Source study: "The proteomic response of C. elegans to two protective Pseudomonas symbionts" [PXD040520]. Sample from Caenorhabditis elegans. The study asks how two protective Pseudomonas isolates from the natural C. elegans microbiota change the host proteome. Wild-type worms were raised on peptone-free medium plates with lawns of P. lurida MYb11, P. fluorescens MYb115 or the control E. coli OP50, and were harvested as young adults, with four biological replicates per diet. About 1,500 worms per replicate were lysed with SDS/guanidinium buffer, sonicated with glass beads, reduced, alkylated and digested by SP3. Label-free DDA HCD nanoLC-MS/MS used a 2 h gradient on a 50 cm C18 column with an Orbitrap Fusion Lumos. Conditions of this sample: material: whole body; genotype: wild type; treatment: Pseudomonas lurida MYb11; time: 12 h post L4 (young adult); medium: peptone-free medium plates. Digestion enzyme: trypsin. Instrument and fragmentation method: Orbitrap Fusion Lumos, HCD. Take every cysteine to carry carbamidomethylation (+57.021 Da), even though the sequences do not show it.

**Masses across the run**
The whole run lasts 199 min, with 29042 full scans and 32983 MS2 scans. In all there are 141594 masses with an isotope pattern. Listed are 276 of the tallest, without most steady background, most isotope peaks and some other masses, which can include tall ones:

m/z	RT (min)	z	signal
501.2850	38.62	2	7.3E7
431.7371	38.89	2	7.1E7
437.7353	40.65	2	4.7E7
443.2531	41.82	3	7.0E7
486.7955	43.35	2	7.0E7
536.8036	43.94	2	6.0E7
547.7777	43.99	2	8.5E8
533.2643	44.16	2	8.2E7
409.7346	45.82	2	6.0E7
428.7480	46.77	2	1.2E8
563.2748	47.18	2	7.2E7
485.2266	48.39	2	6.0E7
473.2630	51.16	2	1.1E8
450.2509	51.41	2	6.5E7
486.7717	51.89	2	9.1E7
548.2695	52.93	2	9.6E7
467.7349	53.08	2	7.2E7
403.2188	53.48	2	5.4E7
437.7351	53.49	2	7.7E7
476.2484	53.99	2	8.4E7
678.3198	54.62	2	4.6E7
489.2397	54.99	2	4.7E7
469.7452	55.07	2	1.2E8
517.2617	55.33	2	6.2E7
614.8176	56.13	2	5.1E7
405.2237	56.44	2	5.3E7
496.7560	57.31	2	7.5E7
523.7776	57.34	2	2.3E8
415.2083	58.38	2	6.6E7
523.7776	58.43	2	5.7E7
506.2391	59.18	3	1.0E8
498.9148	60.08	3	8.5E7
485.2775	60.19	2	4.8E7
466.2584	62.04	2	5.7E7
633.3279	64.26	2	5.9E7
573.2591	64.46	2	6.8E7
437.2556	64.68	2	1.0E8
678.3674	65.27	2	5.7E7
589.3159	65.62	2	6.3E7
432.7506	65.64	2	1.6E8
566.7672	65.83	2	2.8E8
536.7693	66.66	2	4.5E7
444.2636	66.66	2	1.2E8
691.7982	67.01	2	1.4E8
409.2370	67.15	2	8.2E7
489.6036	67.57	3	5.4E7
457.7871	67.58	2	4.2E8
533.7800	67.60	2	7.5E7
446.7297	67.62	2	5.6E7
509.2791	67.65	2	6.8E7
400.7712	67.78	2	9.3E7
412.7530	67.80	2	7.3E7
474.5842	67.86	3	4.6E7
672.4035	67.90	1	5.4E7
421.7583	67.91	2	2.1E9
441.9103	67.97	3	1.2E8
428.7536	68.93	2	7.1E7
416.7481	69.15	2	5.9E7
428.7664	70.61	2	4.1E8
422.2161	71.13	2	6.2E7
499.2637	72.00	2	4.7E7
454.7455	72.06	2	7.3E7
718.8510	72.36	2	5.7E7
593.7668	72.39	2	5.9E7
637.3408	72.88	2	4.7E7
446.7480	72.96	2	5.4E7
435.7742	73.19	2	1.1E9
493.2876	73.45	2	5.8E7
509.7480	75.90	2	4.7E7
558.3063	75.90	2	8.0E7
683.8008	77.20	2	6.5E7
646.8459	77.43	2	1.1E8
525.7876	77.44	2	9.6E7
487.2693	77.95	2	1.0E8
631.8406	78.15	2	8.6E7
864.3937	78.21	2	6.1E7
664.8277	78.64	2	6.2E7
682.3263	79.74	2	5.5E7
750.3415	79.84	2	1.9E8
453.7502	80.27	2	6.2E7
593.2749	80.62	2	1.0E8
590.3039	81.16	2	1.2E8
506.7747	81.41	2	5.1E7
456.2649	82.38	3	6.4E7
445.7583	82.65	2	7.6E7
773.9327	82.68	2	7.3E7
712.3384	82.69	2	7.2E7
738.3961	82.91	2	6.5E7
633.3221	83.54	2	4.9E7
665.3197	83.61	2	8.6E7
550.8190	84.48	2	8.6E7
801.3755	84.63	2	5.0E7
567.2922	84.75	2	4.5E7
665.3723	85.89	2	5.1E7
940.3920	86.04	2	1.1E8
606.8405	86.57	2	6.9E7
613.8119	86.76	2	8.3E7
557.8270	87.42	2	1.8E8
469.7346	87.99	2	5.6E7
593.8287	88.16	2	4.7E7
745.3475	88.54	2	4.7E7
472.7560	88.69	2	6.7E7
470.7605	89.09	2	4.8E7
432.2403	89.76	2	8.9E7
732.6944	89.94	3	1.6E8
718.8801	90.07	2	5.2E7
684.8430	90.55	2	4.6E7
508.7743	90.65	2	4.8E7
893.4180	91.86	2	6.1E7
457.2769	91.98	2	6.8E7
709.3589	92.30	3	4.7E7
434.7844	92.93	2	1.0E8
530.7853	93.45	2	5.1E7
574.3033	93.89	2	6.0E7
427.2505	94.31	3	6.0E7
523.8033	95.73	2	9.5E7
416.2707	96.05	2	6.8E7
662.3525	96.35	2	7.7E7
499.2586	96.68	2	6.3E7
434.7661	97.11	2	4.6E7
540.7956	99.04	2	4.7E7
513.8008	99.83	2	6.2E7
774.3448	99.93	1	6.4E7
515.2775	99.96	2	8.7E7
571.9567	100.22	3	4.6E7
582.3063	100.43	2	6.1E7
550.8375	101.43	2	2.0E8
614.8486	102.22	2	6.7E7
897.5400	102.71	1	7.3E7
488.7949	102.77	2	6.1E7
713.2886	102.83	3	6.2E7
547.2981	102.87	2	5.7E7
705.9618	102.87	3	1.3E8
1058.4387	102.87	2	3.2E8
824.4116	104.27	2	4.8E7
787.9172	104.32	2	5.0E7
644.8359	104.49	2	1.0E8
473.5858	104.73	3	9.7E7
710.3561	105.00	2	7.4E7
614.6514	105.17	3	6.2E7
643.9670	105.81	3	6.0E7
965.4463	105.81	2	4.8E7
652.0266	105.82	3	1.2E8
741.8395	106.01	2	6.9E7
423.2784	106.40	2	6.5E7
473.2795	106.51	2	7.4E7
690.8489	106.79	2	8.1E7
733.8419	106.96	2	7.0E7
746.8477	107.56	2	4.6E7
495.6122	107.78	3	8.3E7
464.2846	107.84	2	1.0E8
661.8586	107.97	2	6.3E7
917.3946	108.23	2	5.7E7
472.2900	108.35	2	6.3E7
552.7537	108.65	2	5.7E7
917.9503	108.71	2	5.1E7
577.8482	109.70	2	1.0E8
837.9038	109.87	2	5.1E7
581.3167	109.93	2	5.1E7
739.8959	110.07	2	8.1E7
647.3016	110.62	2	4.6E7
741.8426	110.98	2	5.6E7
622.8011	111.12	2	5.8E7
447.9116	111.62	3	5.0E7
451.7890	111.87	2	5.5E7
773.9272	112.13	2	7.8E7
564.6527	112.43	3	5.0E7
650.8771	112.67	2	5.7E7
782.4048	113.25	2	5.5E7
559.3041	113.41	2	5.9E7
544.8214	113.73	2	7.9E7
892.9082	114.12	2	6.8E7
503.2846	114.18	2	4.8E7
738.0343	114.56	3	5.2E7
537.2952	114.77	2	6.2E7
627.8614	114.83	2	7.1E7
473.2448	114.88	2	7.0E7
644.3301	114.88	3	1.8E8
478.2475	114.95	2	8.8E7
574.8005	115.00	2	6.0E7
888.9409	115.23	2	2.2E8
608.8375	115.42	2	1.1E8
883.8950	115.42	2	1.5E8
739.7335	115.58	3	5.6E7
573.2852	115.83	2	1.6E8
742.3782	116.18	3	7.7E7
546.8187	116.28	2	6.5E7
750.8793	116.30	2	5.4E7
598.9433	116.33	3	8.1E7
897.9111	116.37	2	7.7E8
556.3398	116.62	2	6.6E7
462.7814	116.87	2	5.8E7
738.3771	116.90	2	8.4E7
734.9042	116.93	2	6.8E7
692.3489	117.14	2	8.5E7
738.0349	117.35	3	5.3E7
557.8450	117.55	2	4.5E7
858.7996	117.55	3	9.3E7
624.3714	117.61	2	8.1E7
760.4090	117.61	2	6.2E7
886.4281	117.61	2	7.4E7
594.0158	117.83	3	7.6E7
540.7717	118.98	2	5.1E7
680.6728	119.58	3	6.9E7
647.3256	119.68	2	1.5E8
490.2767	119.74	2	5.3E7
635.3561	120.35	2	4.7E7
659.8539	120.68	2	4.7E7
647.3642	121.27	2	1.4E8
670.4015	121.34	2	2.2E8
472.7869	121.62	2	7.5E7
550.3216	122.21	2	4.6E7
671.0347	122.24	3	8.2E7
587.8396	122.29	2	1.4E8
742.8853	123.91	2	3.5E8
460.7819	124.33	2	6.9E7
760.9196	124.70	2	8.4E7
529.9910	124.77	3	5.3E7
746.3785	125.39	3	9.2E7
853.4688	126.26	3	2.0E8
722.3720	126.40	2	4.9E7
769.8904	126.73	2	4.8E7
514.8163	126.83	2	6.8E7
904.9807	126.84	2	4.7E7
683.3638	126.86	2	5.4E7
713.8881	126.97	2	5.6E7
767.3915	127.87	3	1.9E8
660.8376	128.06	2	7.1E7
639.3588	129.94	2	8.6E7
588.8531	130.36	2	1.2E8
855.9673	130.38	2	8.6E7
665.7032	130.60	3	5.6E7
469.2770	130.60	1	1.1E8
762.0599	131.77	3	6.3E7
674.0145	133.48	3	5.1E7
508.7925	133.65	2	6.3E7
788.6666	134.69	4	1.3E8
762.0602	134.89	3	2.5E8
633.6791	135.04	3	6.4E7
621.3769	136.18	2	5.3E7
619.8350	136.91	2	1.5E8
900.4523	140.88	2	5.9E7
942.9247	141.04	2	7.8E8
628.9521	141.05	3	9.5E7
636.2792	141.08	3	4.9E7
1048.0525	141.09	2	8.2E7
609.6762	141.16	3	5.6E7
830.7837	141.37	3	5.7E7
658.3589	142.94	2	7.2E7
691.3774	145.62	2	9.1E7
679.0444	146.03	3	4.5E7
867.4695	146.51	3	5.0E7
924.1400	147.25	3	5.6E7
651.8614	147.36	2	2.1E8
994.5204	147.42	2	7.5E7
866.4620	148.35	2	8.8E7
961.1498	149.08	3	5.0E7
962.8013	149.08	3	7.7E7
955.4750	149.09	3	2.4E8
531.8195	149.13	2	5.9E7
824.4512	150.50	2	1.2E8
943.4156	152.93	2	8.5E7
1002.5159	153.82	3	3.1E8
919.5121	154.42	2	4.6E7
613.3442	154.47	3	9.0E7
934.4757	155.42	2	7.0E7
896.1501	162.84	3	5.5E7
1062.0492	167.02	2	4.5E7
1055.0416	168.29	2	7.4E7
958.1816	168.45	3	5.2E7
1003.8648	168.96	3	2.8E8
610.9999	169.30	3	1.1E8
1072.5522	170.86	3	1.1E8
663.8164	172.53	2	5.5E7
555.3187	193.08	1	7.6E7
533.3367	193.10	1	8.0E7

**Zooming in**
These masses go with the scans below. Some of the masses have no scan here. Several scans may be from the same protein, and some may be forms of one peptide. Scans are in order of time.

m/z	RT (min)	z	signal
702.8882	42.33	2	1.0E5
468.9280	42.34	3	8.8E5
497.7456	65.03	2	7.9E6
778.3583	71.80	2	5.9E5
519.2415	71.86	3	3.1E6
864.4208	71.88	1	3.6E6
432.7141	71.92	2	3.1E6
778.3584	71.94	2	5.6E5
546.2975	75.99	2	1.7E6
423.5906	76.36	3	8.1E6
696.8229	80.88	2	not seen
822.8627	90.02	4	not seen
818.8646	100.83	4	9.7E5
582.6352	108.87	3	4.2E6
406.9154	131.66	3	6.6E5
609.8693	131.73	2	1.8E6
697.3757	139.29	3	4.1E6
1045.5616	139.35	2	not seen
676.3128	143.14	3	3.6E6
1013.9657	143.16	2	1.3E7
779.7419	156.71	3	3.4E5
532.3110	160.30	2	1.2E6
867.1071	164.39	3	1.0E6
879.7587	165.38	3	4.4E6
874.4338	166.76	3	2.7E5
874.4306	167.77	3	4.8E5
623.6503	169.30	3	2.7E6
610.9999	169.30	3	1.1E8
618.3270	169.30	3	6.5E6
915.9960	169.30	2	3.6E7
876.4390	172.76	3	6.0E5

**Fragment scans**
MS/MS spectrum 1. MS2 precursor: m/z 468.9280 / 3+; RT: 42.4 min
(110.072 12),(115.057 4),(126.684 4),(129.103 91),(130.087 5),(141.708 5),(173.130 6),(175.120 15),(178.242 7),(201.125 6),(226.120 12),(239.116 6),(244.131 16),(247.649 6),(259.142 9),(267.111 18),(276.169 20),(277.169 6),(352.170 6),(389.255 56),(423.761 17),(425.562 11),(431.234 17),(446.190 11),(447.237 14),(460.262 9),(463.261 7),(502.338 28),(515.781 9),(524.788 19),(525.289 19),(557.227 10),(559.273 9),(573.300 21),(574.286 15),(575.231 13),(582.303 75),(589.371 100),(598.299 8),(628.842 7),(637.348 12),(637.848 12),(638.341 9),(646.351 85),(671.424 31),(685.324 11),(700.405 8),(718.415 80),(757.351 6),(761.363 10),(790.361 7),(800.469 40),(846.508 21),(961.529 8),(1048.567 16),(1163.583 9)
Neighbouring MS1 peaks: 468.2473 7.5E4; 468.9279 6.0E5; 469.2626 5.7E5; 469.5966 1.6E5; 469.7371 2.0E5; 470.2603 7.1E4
Interpreted peaks: 173.130 [internal SI-CO]; 175.120 [y1]; 201.125 [internal SI]; 244.131 [internal KD]; 259.142 [y2-NH3]; 276.169 [y2]; 389.255 [y3]; 423.761 [y7²⁺]; 431.234 [y11³⁺]; 446.190 [internal KDSD]; 463.261 [parent-NH3³⁺]; 502.338 [y4]; 515.781 [y9-H2O²⁺]; 524.788 [y9²⁺]; 525.289 [y9²⁺ M+1]; 559.273 [b5]; 573.300 [y10-H2O²⁺]; 582.303 [y10²⁺]; 589.371 [y5]; 637.348 [y11-H2O²⁺]; 637.848 [y11-H2O²⁺ M+1]; 646.351 [y11²⁺]; 700.405 [y6-H2O]; 718.415 [y6]; 846.508 [y7]; 961.529 [y8]; 1048.567 [y9]; 1163.583 [y10]
Proposed sequence: IKDSDKESIITR, probability 0.99

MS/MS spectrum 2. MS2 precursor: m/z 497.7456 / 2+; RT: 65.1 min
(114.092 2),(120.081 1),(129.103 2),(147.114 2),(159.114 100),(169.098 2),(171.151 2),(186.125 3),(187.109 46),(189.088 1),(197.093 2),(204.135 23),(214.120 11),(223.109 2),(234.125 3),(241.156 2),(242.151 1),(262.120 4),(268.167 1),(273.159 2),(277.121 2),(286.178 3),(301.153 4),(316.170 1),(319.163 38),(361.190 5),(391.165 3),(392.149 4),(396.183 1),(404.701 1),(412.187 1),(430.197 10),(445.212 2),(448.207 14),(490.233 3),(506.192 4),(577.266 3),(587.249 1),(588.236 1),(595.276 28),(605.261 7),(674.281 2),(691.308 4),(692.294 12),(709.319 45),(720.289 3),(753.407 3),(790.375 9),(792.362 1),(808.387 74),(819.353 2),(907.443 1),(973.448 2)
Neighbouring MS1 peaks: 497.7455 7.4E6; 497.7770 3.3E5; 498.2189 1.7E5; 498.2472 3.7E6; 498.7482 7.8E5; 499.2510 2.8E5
Interpreted peaks: 120.081 [imm F]; 129.103 [y1-H2O]; 147.114 [y1]; 159.114 [a2]; 169.098 [b2-H2O]; 186.125 [y2-H2O]; 187.109 [b2]; 204.135 [y2]; 214.120 [internal VN]; 234.125 [internal NF-CO]; 262.120 [internal NF]; 268.167 [b3-H2O]; 277.121 [internal FE]; 286.178 [b3]; 301.153 [y3-H2O]; 319.163 [y3]; 361.190 [internal VNF]; 391.165 [internal NFE]; 392.149 [internal FEN[Deamidated]]; 396.183 [y7-NH3²⁺]; 404.701 [y7²⁺]; 430.197 [y4-H2O]; 448.207 [y4]; 490.233 [internal VNFE]; 506.192 [internal NFEN[Deamidated]]; 577.266 [y5-H2O]; 595.276 [y5]; 691.308 [y6-H2O]; 692.294 [y6-NH3]; 709.319 [y6]; 790.375 [y7-H2O]; 808.387 [y7]
Proposed sequence: SVVNFEN[Deamidated]GK, probability 0.99

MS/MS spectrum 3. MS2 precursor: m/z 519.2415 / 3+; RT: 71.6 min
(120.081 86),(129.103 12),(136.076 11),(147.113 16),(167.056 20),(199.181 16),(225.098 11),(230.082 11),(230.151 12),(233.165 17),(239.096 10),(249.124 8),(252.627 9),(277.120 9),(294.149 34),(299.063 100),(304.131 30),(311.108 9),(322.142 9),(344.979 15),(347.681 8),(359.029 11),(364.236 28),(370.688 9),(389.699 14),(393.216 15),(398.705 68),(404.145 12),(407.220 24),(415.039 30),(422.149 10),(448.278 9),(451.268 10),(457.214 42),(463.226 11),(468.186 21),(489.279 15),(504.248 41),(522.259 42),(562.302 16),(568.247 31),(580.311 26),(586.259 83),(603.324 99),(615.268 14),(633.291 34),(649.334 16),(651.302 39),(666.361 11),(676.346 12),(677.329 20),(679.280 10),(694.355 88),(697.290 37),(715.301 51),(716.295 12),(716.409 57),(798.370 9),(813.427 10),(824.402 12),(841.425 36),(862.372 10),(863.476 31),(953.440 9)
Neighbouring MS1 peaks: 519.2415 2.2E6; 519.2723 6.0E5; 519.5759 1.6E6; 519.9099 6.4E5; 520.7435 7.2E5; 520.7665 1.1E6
Interpreted peaks: 120.081 [imm F]; 129.103 [y1-H2O]; 136.076 [imm Y]; 147.113 [y1]; 199.181 [a2]; 225.098 [internal HS]; 230.151 [y2-CH4SO]; 277.120 [y2-NH3]; 294.149 [y2]; 311.108 [internal YM[Oxidation]]; 347.681 [b6²⁺]; 364.236 [b3]; 393.216 [y3-CH4SO]; 451.268 [b4]; 457.214 [y3]; 468.186 [internal HSEN]; 522.259 [y4-CH4SO]; 562.302 [b5-H2O]; 568.247 [y4-H2O]; 580.311 [b5]; 586.259 [y4]; 651.302 [y5-CH4SO]; 666.361 [a6]; 676.346 [b6-H2O]; 677.329 [b6-NH3]; 694.355 [b6]; 697.290 [y5-H2O]; 715.301 [y5]; 798.370 [y6-CH4SO]; 813.427 [a7]; 824.402 [b7-NH3]; 841.425 [b7]; 862.372 [y6]; 953.440 [b8-NH3]
Proposed sequence: LIHSENFEEYM[Oxidation]K, probability 0.99

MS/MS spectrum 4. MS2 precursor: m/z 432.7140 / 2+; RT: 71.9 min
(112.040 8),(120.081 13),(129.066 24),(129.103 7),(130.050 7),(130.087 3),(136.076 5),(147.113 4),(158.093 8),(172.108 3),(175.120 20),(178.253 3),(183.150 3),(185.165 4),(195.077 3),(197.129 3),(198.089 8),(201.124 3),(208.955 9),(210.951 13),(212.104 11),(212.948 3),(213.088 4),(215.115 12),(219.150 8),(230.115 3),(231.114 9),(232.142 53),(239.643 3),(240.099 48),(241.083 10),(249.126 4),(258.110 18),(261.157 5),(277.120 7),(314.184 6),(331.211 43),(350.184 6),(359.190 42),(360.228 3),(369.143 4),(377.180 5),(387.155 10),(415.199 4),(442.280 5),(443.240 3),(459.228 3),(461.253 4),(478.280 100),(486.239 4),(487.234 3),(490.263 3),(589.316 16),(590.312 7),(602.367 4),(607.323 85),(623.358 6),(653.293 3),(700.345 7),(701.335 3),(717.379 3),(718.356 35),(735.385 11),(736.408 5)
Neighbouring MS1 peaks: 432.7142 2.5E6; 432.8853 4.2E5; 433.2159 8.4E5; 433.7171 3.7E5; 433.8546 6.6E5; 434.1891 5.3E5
Interpreted peaks: 120.081 [imm F]; 130.050 [b1]; 158.093 [y1-NH3]; 175.120 [y1]; 215.115 [y2-NH3]; 230.115 [a2]; 232.142 [y2]; 239.643 [y4²⁺]; 240.099 [b2-H2O]; 241.083 [b2-NH3]; 249.126 [internal EF-CO]; 258.110 [b2]; 277.120 [internal EF]; 314.184 [y3-NH3]; 331.211 [y3]; 359.190 [y6-H2O²⁺]; 369.143 [b3-H2O]; 387.155 [b3]; 461.253 [y4-NH3]; 478.280 [y4]; 589.316 [y5-H2O]; 607.323 [y5]; 717.379 [y6-H2O]; 718.356 [y6-NH3]; 735.385 [y6]
Proposed sequence: [Acetyl]-SQEFVGR, probability 0.99

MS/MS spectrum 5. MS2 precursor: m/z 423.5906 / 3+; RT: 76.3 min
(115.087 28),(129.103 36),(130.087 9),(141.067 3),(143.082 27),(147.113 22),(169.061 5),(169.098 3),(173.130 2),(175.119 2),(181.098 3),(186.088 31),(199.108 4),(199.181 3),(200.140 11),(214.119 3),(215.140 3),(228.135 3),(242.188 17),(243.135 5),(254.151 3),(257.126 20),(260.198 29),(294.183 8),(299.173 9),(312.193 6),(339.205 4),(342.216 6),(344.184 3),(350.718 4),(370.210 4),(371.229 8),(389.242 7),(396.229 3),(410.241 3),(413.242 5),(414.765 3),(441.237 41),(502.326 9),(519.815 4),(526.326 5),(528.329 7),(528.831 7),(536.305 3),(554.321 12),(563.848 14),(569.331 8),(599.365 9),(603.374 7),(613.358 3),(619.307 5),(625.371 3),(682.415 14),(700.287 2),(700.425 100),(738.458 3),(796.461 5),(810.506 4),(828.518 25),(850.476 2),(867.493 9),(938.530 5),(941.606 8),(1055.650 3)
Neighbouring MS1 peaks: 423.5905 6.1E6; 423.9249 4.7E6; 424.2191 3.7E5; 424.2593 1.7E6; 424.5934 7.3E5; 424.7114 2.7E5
Interpreted peaks: 115.087 [a2]; 129.103 [y1-H2O]; 130.087 [y1-NH3]; 143.082 [b2]; 147.113 [y1]; 181.098 [internal PT-H2O]; 186.088 [internal AN]; 199.108 [internal PT]; 200.140 [internal NL-CO]; 214.119 [b3]; 215.140 [internal TL]; 228.135 [internal NL]; 242.188 [y2-H2O]; 243.135 [internal LE]; 257.126 [internal AAN]; 260.198 [y2]; 294.183 [internal PTL-H2O]; 299.173 [internal ANL]; 312.193 [internal PTL]; 344.184 [internal TLE]; 350.718 [y6²⁺]; 370.210 [internal AANL]; 371.229 [y3-H2O]; 389.242 [y3]; 414.765 [y7²⁺]; 441.237 [internal PTLE]; 502.326 [y4]; 519.815 [y9-NH3²⁺]; 528.329 [y9²⁺]; 528.831 [y9²⁺ M+1]; 554.321 [internal PTLEI]; 563.848 [y10²⁺]; 599.365 [y11²⁺]; 603.374 [y5]; 682.415 [y6-H2O]; 700.425 [y6]; 810.506 [y7-H2O]; 828.518 [y7]; 941.606 [y8]; 1055.650 [y9]
Proposed sequence: AAANLKPTLEIK, probability 0.99

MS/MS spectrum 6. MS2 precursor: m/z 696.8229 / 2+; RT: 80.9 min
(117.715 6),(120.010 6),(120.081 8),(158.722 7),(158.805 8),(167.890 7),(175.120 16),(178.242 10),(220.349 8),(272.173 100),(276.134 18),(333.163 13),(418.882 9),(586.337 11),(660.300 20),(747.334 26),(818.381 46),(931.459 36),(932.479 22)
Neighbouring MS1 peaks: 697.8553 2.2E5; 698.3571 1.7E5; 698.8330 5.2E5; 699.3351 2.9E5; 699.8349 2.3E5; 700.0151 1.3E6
Interpreted peaks: 120.081 [imm F]; 175.120 [y1]; 272.173 [y2]; 276.134 [internal FQ]; 660.300 [y6]; 747.334 [y7]; 818.381 [y8]; 931.459 [y9]
Proposed sequence: EGFQLASGSEDPR, probability 0.90

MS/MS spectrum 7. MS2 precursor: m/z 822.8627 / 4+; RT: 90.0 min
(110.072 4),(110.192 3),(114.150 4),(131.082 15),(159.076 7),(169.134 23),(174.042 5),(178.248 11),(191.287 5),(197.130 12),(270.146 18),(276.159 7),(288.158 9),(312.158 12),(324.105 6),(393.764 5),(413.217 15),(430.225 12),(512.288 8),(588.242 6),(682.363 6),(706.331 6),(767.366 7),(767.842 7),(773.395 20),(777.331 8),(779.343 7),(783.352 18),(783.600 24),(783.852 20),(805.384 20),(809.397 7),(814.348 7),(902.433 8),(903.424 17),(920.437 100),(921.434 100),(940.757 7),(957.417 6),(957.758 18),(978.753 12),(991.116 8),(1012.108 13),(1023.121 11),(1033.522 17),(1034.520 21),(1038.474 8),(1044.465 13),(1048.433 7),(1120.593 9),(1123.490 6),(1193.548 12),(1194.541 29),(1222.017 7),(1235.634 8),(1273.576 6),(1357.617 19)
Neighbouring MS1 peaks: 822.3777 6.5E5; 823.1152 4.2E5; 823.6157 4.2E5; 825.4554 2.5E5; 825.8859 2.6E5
Interpreted peaks: 110.072 [imm H]; 131.082 [a2]; 159.076 [b2]; 276.159 [y2]; 312.158 [internal PVD]; 413.217 [y3]; 512.288 [y4]; 588.242 [internal PVDEM[Oxidation]]; 682.363 [y11²⁺]; 773.395 [y6]; 783.352 [y26⁴⁺]; 783.600 [y26⁴⁺ M+1]; 783.852 [y26⁴⁺ M+2]; 903.424 [y7-NH3]; 921.434 [y15²⁺]; 978.753 [y24³⁺]; 1120.593 [y9]; 1235.634 [y10]
Proposed sequence: SAPVDEM[Oxidation]SQDQKDM[Oxidation]ESDKDSLFFNVHEK, probability 0.90

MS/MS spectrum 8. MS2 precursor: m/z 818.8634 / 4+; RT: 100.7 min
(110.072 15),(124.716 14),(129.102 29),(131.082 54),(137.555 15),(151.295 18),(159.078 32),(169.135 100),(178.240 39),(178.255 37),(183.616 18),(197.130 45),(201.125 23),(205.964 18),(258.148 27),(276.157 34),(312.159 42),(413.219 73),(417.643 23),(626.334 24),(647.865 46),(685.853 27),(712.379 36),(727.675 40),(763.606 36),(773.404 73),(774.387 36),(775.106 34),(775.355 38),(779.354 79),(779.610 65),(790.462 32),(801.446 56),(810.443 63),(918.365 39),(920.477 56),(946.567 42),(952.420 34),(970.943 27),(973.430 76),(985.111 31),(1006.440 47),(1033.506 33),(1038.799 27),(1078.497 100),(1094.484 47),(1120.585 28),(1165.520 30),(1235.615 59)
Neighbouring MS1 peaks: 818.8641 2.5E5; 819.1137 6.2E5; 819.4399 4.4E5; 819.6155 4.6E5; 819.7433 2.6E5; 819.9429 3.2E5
Relative to scan 7, the neutral mass is about 16.00 Da lighter. Recurring here: that scan's b2, y2, y3, y6, y9 and y10. Moved by the same mass, divided by the ion's charge: scan 7's y24³⁺ to 973.430, y26⁴⁺ to 779.354.
Interpreted peaks: 110.072 [imm H]; 129.102 [y1-H2O]; 131.082 [a2]; 159.078 [b2]; 258.148 [y2-H2O]; 276.157 [y2]; 312.159 [internal PVD]; 413.219 [y3]; 626.334 [y5]; 773.404 [y6]; 774.387 [y13-H2O²⁺]; 779.354 [y26⁴⁺]; 779.610 [y26⁴⁺ M+1]; 920.477 [y7]; 970.943 [y16²⁺]; 973.430 [y24³⁺]; 1006.440 [y25³⁺]; 1038.799 [y26³⁺]; 1120.585 [y9]; 1235.615 [y10]
Proposed sequence: SAPVDEM[Oxidation]SQDQKDMESDKDSLFFNVHEK, probability 0.80; alternatively SAPVDEMSQDQKDM[Oxidation]ESDKDSLFFNVHEK, probability 0.10
These differ only in where the modification sits.

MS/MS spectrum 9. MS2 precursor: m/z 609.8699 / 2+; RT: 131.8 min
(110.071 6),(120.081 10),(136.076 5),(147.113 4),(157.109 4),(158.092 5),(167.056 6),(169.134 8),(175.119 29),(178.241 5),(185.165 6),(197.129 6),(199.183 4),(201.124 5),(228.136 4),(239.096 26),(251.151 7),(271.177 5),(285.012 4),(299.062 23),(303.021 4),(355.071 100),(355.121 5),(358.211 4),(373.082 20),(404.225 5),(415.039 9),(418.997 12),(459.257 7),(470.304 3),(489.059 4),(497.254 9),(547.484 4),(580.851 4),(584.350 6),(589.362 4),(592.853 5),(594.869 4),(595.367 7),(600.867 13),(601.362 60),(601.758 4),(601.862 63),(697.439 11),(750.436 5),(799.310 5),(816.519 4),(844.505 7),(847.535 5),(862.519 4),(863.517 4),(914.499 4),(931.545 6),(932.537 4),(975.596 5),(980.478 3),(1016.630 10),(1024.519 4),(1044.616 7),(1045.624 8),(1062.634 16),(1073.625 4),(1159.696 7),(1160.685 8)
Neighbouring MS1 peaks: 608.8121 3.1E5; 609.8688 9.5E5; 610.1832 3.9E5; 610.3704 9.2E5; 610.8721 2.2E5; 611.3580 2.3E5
Interpreted peaks: 120.081 [imm F]; 157.109 [y1-H2O]; 158.092 [y1-NH3]; 175.119 [y1]; 271.177 [y2-NH3]; 358.211 [y3-NH3]; 470.304 [b4]; 584.350 [b5]; 600.867 [parent-H2O²⁺]; 601.362 [parent-NH3²⁺]; 601.862 [parent-NH3²⁺ M+1]; 697.439 [b6]; 844.505 [b7]; 862.519 [y7]; 914.499 [b8-NH3]; 931.545 [b8]; 975.596 [y8]; 1016.630 [a9]; 1044.616 [b9]; 1045.624 [y9-NH3]; 1062.634 [y9]
Proposed sequence: RSILNLFSLR, probability 0.99

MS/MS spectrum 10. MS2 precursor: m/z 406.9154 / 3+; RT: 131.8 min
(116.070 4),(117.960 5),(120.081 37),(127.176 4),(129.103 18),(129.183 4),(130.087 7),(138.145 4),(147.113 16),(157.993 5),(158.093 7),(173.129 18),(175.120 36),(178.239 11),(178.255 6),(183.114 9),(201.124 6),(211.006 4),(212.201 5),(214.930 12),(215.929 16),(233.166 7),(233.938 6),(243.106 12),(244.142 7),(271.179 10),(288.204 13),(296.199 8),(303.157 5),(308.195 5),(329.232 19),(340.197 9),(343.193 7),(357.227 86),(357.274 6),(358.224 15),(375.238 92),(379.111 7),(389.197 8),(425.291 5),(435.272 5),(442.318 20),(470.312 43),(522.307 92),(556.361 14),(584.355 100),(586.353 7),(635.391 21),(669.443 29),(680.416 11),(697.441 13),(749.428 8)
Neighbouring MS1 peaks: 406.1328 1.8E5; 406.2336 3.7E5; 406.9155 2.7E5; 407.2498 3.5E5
The same neutral mass as scan 9, at another charge and at about the same time. Shared peaks include scan 9's b4, b5, b6 and y1.
Interpreted peaks: 120.081 [imm F]; 158.093 [y1-NH3]; 173.129 [internal SI-CO]; 175.120 [y1]; 183.114 [internal SI-H2O]; 201.124 [internal SI]; 244.142 [b2]; 271.179 [y2-NH3]; 288.204 [y2]; 329.232 [a3]; 340.197 [b3-NH3]; 357.227 [b3]; 375.238 [y3]; 442.318 [a4]; 470.312 [b4]; 522.307 [y4]; 556.361 [a5]; 584.355 [b5]; 635.391 [y5]; 669.443 [a6]; 680.416 [b6-NH3]; 697.441 [b6]; 749.428 [y6]
Proposed sequence: RSILNLFSLR, probability 0.99

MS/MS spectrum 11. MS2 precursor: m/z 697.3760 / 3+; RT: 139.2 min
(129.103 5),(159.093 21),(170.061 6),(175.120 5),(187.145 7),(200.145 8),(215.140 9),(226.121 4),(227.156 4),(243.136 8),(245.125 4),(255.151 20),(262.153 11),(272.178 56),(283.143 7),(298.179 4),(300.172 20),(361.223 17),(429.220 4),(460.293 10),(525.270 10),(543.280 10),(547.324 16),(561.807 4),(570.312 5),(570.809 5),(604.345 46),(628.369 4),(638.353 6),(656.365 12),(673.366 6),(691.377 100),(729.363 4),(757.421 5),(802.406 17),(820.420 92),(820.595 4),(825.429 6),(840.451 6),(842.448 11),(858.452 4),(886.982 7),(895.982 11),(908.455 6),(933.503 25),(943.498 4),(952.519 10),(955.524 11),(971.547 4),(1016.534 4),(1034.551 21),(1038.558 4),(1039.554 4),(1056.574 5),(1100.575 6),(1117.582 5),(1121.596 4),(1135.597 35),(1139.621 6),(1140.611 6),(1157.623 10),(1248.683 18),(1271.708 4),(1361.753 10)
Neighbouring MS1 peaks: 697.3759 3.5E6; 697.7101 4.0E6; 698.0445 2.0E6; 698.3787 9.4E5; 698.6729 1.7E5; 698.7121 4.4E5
Interpreted peaks: 159.093 [imm W]; 175.120 [y1]; 187.145 [internal IT-CO]; 215.140 [internal IT]; 243.136 [internal LE]; 245.125 [y2-NH3]; 262.153 [y2]; 272.178 [a2]; 300.172 [b2]; 361.223 [y3]; 429.220 [b3]; 460.293 [y4]; 547.324 [y5]; 570.312 [b10-H2O²⁺]; 570.809 [b10-NH3²⁺]; 604.345 [y6]; 673.366 [y7-H2O]; 691.377 [y7]; 729.363 [b6]; 802.406 [y8-H2O]; 820.420 [y8]; 825.429 [b7-NH3]; 842.448 [b7]; 886.982 [y17-H2O²⁺]; 895.982 [y17²⁺]; 933.503 [y9]; 952.519 [y18²⁺]; 955.524 [b8]; 1016.534 [y10-H2O]; 1034.551 [y10]; 1038.558 [b9-H2O]; 1039.554 [b9-NH3]; 1056.574 [b9]; 1117.582 [y11-H2O]; 1135.597 [y11]; 1139.621 [b10-H2O]; 1140.611 [b10-NH3]; 1157.623 [b10]; 1248.683 [y12]; 1361.753 [y13]
Proposed sequence: WLEGDKLITTLESGSVVSR, probability 0.99

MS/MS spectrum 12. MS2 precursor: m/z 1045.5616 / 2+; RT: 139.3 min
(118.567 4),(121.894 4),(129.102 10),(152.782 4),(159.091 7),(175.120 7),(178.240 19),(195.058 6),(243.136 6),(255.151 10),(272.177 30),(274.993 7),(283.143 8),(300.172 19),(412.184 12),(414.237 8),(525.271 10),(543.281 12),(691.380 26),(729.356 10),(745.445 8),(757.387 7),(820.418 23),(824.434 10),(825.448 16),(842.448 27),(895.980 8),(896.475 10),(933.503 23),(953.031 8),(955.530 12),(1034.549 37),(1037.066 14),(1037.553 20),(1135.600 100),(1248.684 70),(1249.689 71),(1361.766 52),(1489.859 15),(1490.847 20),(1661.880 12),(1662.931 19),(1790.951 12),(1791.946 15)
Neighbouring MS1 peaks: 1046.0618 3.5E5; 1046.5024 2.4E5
Same neutral mass as scan 11, at another charge and at about the same time. Recurring here: that scan's y7, y8, y9, y10, y11, y12, y13 and y17²⁺.
Interpreted peaks: 159.091 [imm W]; 175.120 [y1]; 243.136 [internal LE]; 272.177 [a2]; 300.172 [b2]; 414.237 [internal GDKL]; 691.380 [y7]; 729.356 [b6]; 745.445 [y14²⁺]; 820.418 [y8]; 824.434 [b7-H2O]; 842.448 [b7]; 895.980 [y17²⁺]; 896.475 [y17²⁺ M+1]; 933.503 [y9]; 955.530 [b8]; 1034.549 [y10]; 1135.600 [y11]; 1248.684 [y12]; 1249.689 [y12 M+1]; 1361.766 [y13]; 1489.859 [y14]; 1790.951 [y17]; 1791.946 [y17 M+1]
Proposed sequence: WLEGDKLITTLESGSVVSR, probability 0.99

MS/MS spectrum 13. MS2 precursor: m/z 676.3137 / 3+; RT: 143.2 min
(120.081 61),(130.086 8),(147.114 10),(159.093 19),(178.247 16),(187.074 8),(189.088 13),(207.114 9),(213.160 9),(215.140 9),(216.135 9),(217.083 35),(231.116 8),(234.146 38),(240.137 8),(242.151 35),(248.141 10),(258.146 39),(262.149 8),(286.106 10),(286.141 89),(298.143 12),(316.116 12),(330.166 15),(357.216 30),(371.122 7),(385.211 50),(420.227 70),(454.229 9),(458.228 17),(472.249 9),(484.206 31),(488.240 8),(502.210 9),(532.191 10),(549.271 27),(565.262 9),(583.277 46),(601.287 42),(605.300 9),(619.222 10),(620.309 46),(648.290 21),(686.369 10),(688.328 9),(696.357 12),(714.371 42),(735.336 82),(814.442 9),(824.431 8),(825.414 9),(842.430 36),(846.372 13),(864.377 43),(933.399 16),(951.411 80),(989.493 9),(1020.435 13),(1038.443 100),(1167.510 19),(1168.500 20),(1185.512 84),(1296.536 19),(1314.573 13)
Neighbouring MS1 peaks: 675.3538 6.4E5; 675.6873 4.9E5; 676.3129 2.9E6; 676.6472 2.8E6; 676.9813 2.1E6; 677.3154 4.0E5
Interpreted peaks: 120.081 [imm F]; 130.086 [y1-NH3]; 147.114 [y1]; 159.093 [imm W]; 187.074 [internal DA]; 189.088 [internal SE-CO]; 213.160 [internal LV]; 216.135 [y2-H2O]; 217.083 [internal SE]; 234.146 [y2]; 242.151 [internal IQ]; 258.146 [a3]; 286.141 [b3]; 316.116 [internal EDA]; 330.166 [internal SEI]; 357.216 [a4]; 385.211 [b4]; 420.227 [y3]; 454.229 [b5-H2O]; 458.228 [internal SEIQ]; 549.271 [y4]; 583.277 [b6-H2O]; 601.287 [b6]; 620.309 [y5]; 648.290 [y11-H2O²⁺]; 696.357 [b7-H2O]; 714.371 [b7]; 735.336 [y6]; 842.430 [b8]; 846.372 [y7-H2O]; 864.377 [y7]; 933.399 [y8-H2O]; 951.411 [y8]; 989.493 [b9]; 1020.435 [y9-H2O]; 1038.443 [y9]; 1167.510 [y10-H2O]; 1185.512 [y10]; 1296.536 [y11-NH3]
Proposed sequence: N[Deamidated]GLVSEIQFSSEDAEWSK, probability 0.98

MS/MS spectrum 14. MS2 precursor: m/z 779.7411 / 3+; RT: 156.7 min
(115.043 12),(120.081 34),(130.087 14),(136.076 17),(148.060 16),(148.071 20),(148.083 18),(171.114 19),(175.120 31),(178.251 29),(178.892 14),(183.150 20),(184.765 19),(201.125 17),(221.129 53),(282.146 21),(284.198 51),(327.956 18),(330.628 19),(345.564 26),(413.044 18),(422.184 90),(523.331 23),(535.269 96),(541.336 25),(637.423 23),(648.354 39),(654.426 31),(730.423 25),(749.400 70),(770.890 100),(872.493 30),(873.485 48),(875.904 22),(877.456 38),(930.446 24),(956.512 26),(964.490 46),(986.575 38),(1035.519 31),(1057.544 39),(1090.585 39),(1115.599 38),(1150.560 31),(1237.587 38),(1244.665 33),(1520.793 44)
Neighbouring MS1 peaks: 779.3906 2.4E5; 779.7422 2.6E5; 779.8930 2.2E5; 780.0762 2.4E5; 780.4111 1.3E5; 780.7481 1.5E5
Interpreted peaks: 120.081 [imm F]; 171.114 [b2]; 175.120 [y1]; 201.125 [internal LS]; 284.198 [b3]; 422.184 [y3]; 523.331 [b6-H2O]; 535.269 [y4]; 541.336 [b6]; 648.354 [y5]; 654.426 [b7]; 749.400 [y6]; 877.456 [y7]; 964.490 [y8]; 1035.519 [y9]; 1150.560 [y10]; 1237.587 [y11]
Proposed sequence: GLLLSGLPTTFSDASQTLISCR, probability 0.99

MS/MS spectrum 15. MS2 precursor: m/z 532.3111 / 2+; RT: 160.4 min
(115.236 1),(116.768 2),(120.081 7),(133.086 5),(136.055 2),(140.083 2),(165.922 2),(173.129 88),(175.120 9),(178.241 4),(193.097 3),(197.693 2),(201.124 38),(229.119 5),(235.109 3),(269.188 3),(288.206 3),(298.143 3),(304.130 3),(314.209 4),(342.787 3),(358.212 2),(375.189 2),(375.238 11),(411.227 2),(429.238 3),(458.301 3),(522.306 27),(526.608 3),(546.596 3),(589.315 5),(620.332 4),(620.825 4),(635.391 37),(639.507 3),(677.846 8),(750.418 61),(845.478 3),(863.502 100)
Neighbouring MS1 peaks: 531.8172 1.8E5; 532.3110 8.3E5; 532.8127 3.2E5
Relative to scan 10, this peptide measures about 155.12 Da lighter. Shared peaks include that scan's y1, y2, y3, y4 and y5. Shifted by that mass: that scan's b5 to 429.238 (b4 here).
Interpreted peaks: 120.081 [imm F]; 173.129 [a2]; 175.120 [y1]; 201.124 [b2]; 229.119 [internal LN[Deamidated]]; 235.109 [internal FS]; 288.206 [y2]; 314.209 [b3]; 358.212 [y3-NH3]; 375.238 [y3]; 411.227 [b4-H2O]; 429.238 [b4]; 522.306 [y4]; 635.391 [y5]; 750.418 [y6]; 863.502 [y7]
Proposed sequence: SILN[Deamidated]LFSLR, probability 0.99

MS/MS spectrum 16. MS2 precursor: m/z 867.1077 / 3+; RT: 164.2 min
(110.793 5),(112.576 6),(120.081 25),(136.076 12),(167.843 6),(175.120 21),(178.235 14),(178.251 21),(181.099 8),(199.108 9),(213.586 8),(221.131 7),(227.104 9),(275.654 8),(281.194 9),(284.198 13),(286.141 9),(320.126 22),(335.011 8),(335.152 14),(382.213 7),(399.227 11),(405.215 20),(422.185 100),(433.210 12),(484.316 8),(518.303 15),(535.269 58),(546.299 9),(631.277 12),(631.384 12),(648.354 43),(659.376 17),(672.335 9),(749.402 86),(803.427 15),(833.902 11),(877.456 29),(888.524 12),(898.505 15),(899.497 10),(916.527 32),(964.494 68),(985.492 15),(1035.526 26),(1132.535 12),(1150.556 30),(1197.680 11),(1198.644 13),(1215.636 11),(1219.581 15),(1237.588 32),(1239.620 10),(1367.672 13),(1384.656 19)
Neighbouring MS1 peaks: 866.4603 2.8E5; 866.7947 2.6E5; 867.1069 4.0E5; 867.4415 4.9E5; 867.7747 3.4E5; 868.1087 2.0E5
Against scan 14, this peptide measures about 262.10 Da heavier. Shared peaks include scan 14's y4, y5, y6, y7, y8, y9, y10 and y11. Moved by the same mass: that scan's b2 to 433.210 (b4 here), b3 to 546.299 (b5 here), b6 to 803.427 (b8 here), b7 to 916.527 (b9 here).
Interpreted peaks: 120.081 [imm F]; 175.120 [y1]; 181.099 [internal PT-H2O]; 199.108 [internal PT]; 284.198 [internal GLL]; 286.141 [internal DGL]; 320.126 [b3]; 335.152 [y2]; 399.227 [internal DGLL]; 405.215 [a4]; 422.185 [y3]; 433.210 [b4]; 518.303 [a5]; 535.269 [y4]; 546.299 [b5]; 631.384 [a6]; 648.354 [y5]; 659.376 [b6]; 749.402 [y6]; 803.427 [b8]; 833.902 [y15-NH3²⁺]; 877.456 [y7]; 888.524 [a9]; 898.505 [b9-H2O]; 916.527 [b9]; 964.494 [y8]; 1035.526 [y9]; 1132.535 [y10-H2O]; 1150.556 [y10]; 1219.581 [y11-H2O]; 1237.588 [y11]; 1384.656 [y12]
Proposed sequence: FDGLLLSGLPTTFSDASQTLISCR, probability 0.99

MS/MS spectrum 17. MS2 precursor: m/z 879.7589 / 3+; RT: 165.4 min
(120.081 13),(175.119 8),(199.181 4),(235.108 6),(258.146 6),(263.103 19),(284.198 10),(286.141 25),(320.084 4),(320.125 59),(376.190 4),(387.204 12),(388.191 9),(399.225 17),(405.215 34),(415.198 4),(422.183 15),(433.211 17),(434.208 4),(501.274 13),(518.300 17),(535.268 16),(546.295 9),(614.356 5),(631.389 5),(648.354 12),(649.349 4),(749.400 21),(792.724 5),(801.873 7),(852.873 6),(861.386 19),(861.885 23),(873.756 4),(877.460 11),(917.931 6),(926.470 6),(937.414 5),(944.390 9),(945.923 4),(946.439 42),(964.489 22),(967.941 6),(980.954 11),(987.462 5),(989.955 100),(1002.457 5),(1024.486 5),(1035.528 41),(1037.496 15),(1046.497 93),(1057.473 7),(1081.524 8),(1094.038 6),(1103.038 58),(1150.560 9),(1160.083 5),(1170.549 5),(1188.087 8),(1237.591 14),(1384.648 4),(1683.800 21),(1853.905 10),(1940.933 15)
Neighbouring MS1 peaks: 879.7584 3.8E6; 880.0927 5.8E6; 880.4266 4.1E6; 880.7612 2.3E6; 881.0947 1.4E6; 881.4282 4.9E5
Interpreted peaks: no assignments
Proposed sequence: no peptide assigned

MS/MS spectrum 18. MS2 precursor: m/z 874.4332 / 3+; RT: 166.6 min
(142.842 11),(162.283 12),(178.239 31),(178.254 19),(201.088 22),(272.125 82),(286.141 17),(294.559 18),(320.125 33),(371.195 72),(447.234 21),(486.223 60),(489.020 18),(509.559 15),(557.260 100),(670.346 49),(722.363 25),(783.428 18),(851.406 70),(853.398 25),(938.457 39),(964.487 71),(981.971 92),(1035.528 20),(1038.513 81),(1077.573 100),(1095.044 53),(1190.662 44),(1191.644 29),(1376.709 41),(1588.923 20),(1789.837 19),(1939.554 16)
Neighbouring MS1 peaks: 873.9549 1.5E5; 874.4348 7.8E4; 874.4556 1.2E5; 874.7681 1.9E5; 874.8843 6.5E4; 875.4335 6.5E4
Interpreted peaks: 286.141 [internal DGL]; 320.125 [b3]; 853.398 [y15²⁺]; 938.457 [y17²⁺]; 964.487 [y8]; 981.971 [y18²⁺]; 1035.528 [y9]; 1038.513 [y19²⁺]; 1095.044 [y20²⁺]
Proposed sequence: FDGLLLSGLPTTFSDASQTLISCR plus a sodium ion in place of a proton (+21.982 Da), site not determined, probability 0.40

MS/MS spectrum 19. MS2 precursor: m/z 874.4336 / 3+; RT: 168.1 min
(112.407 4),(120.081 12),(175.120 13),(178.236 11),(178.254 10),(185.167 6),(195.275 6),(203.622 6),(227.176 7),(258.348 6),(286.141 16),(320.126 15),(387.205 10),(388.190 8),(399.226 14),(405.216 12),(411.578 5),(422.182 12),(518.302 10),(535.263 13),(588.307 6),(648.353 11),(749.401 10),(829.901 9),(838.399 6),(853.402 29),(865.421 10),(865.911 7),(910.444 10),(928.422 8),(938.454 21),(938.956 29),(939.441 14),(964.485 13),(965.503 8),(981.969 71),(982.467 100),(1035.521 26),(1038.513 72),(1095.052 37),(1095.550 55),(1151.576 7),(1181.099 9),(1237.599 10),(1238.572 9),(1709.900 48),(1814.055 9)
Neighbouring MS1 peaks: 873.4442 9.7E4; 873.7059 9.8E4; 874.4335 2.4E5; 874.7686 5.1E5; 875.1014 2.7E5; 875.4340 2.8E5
Relative to scan 16, the neutral mass is about 21.98 Da heavier. The peaks in common include scan 16's b3, y1, y3, y4, y5, y6, y8 and y9.
Interpreted peaks: 120.081 [imm F]; 175.120 [y1]; 227.176 [internal LL]; 286.141 [internal DGL]; 320.126 [b3]; 399.226 [internal DGLL]; 422.182 [y3]; 535.263 [y4]; 648.353 [y5]; 749.401 [y6]; 853.402 [y15²⁺]; 938.454 [y17²⁺]; 938.956 [y17²⁺ M+1]; 964.485 [y8]; 981.969 [y18²⁺]; 982.467 [y18²⁺ M+1]; 1035.521 [y9]; 1038.513 [y19²⁺]; 1095.052 [y20²⁺]; 1095.550 [y20²⁺ M+1]; 1151.576 [y21²⁺]; 1237.599 [y23²⁺]
Proposed sequence: FDGLLLSGLPTTFSDASQTLISCR plus a sodium ion in place of a proton (+21.982 Da), site not determined, probability 0.90

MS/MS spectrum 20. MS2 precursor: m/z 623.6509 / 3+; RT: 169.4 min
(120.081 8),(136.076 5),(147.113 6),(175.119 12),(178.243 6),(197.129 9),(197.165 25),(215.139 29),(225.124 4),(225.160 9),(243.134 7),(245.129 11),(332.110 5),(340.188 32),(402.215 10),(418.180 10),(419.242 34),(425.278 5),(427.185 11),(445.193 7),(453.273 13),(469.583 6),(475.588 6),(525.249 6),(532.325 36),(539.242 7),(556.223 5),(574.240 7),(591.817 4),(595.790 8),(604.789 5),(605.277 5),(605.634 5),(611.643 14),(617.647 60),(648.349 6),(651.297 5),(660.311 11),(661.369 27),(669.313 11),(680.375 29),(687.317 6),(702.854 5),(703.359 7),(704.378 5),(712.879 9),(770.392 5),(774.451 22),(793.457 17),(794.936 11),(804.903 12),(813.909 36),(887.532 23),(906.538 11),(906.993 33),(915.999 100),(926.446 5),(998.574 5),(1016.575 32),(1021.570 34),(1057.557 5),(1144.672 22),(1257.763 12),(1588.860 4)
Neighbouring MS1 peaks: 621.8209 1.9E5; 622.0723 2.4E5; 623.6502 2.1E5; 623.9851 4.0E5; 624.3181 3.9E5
Interpreted peaks: no assignments
Proposed sequence: no reliable match

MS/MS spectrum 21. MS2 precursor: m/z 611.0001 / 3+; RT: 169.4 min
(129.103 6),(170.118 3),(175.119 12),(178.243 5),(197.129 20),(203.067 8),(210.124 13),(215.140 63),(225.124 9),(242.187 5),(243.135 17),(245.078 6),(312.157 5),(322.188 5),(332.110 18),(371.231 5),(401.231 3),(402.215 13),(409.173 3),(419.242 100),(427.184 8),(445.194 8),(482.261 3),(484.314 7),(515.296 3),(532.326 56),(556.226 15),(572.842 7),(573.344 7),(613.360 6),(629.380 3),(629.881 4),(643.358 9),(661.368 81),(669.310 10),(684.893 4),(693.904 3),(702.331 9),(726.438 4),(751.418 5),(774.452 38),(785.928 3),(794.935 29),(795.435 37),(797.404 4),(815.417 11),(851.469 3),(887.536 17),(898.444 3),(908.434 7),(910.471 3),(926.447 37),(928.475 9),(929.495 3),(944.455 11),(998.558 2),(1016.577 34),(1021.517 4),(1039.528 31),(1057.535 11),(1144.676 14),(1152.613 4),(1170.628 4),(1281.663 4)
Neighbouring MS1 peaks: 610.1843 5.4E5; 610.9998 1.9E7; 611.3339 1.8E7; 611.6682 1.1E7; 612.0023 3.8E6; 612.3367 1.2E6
Interpreted peaks: 175.119 [y1]; 203.067 [internal SD]; 210.124 [y3²⁺]; 215.140 [a2]; 225.124 [b2-H2O]; 242.187 [internal LK]; 243.135 [b2]; 245.078 [internal DE]; 312.157 [b3-H2O]; 322.188 [y2]; 332.110 [internal SDE]; 371.231 [internal ELK]; 401.231 [y3-H2O]; 402.215 [y3-NH3]; 419.242 [y3]; 427.184 [b4-H2O]; 445.194 [b4]; 484.314 [internal LKEL]; 515.296 [y4-NH3]; 532.326 [y4]; 556.226 [b5-H2O]; 572.842 [y9²⁺]; 573.344 [y9²⁺ M+1]; 629.380 [y10²⁺]; 629.881 [y10²⁺ M+1]; 643.358 [y5-H2O]; 661.368 [y5]; 669.310 [b6-H2O]; 684.893 [y11-H2O²⁺]; 693.904 [y11²⁺]; 751.418 [y12²⁺]; 774.452 [y6]; 785.928 [y13-H2O²⁺]; 794.935 [y13²⁺]; 795.435 [y13²⁺ M+1]; 797.404 [b7-H2O]; 815.417 [b7]; 851.469 [y14²⁺]; 887.536 [y7]; 926.447 [b8-H2O]; 944.455 [b8]; 1016.577 [y8]; 1039.528 [b9-H2O]; 1057.535 [b9]; 1144.676 [y9]; 1152.613 [b10-H2O]; 1170.628 [b10]; 1281.663 [b11-H2O]
Proposed sequence: ELSDELKELLELPFR, probability 0.99

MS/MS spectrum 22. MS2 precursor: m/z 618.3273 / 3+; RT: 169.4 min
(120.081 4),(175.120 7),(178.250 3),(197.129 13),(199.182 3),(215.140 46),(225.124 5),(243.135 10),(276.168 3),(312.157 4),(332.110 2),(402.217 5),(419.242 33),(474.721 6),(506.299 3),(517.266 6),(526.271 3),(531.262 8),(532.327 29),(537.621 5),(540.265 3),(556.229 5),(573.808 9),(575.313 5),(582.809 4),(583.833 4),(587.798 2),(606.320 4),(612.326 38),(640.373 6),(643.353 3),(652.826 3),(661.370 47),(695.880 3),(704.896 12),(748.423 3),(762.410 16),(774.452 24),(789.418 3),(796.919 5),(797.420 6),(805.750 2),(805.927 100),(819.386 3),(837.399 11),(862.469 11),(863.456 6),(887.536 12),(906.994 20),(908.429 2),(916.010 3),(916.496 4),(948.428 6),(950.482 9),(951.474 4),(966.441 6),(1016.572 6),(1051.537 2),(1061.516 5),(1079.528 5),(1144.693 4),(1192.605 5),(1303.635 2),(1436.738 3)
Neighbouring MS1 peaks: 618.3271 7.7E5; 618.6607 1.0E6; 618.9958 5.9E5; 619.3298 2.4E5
Interpreted peaks: no assignments
Proposed sequence: no peptide assigned

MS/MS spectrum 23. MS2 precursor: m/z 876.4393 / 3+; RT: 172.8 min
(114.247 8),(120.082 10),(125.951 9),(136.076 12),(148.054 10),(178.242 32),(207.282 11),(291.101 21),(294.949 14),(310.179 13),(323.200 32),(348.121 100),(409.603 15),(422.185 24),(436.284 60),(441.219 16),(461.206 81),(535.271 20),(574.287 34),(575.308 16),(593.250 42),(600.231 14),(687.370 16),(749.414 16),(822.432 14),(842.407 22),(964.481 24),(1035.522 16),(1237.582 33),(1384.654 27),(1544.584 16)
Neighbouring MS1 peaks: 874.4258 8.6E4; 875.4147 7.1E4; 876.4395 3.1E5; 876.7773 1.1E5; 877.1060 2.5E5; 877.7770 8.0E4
Compared with scan 16, this peptide measures about 27.99 Da heavier. Shared peaks include that scan's y3, y4, y8, y9, y11 and y12. Shifted by that mass: that scan's b3 to 348.121, b4 to 461.206, b5 to 574.287, b6 to 687.370.
Interpreted peaks: 120.082 [imm F]; 291.101 [b2]; 348.121 [b3]; 422.185 [y3]; 461.206 [b4]; 535.271 [y4]; 574.287 [b5]; 687.370 [b6]; 842.407 [y15²⁺]; 964.481 [y8]; 1035.522 [y9]; 1237.582 [y11]; 1384.654 [y12]
Proposed sequence: [Formyl]-FDGLLLSGLPTTFSDASQTLISCR, probability 0.90

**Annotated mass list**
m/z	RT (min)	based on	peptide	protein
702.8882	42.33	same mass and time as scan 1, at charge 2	IKDSDKESIITR	lbp-6
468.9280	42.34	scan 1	IKDSDKESIITR	lbp-6
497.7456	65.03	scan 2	SVVNFEN[Deamidated]GK	lbp-6
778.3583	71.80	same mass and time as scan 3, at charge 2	LIHSENFEEYM[Oxidation]K	lbp-6
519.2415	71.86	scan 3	LIHSENFEEYM[Oxidation]K	lbp-6
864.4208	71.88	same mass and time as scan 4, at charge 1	[Acetyl]-SQEFVGR	lbp-6
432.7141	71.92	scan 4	[Acetyl]-SQEFVGR	lbp-6
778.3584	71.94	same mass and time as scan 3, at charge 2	LIHSENFEEYM[Oxidation]K	lbp-6
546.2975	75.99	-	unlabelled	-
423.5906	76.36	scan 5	AAANLKPTLEIK	lbp-6
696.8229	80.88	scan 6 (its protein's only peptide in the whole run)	EGFQLASGSEDPR	tiar-2 (rests on one peptide)
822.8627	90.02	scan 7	SAPVDEM[Oxidation]SQDQKDM[Oxidation]ESDKDSLFFNVHEK	vit-3 (or a close relative)
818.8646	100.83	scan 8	SAPVDEM[Oxidation]SQDQKDMESDKDSLFFNVHEK (site uncertain)	vit-3 (or a close relative)
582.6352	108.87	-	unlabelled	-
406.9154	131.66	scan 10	RSILNLFSLR	vit-3 (or a close relative)
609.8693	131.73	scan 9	RSILNLFSLR	vit-3 (or a close relative)
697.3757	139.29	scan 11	WLEGDKLITTLESGSVVSR	lbp-6
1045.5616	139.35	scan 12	WLEGDKLITTLESGSVVSR	lbp-6
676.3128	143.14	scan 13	N[Deamidated]GLVSEIQFSSEDAEWSK	vit-3 (or a close relative)
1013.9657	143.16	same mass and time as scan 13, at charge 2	N[Deamidated]GLVSEIQFSSEDAEWSK	vit-3 (or a close relative)
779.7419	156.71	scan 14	GLLLSGLPTTFSDASQTLISCR	vit-3 (or a close relative)
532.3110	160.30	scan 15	SILN[Deamidated]LFSLR	vit-3 (or a close relative)
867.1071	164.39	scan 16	FDGLLLSGLPTTFSDASQTLISCR	vit-3 (or a close relative)
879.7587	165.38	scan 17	unlabelled	-
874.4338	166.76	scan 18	FDGLLLSGLPTTFSDASQTLISCR with a sodium ion in place of a proton (+21.982 Da); the site is not settled (only a guess)	vit-3 (or a close relative), if the peptide is right
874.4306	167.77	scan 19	FDGLLLSGLPTTFSDASQTLISCR, carrying a sodium ion in place of a proton (+21.982 Da) at an undetermined site	vit-3 (or a close relative)
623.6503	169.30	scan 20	unlabelled	-
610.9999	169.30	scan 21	ELSDELKELLELPFR	vit-3 (or a close relative)
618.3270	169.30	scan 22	unlabelled	-
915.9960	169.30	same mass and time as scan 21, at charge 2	ELSDELKELLELPFR	vit-3 (or a close relative)
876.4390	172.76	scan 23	[Formyl]-FDGLLLSGLPTTFSDASQTLISCR	vit-3 (or a close relative)

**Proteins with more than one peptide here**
- Scans 1, 2, 3, 4, 5, 11 and 12: 6 peptides of Fatty acid-binding protein homolog 6 (lbp-6, O01812). These scans cover residues 2-8, 11-22, 33-44, 83-91 and 99-129 of its 135 residues.
- Scans 7, 8, 9, 10, 13, 14, 15, 16, 19, 21 and 23: 7 peptides of Vitellogenin-3 (vit-3, Q9N4J2). These scans cover residues 34-57, 98-112, 117-134, 138-147 and 149-176 of its 1603 residues. Each could also come from a close relative. Scan 18 may belong here too.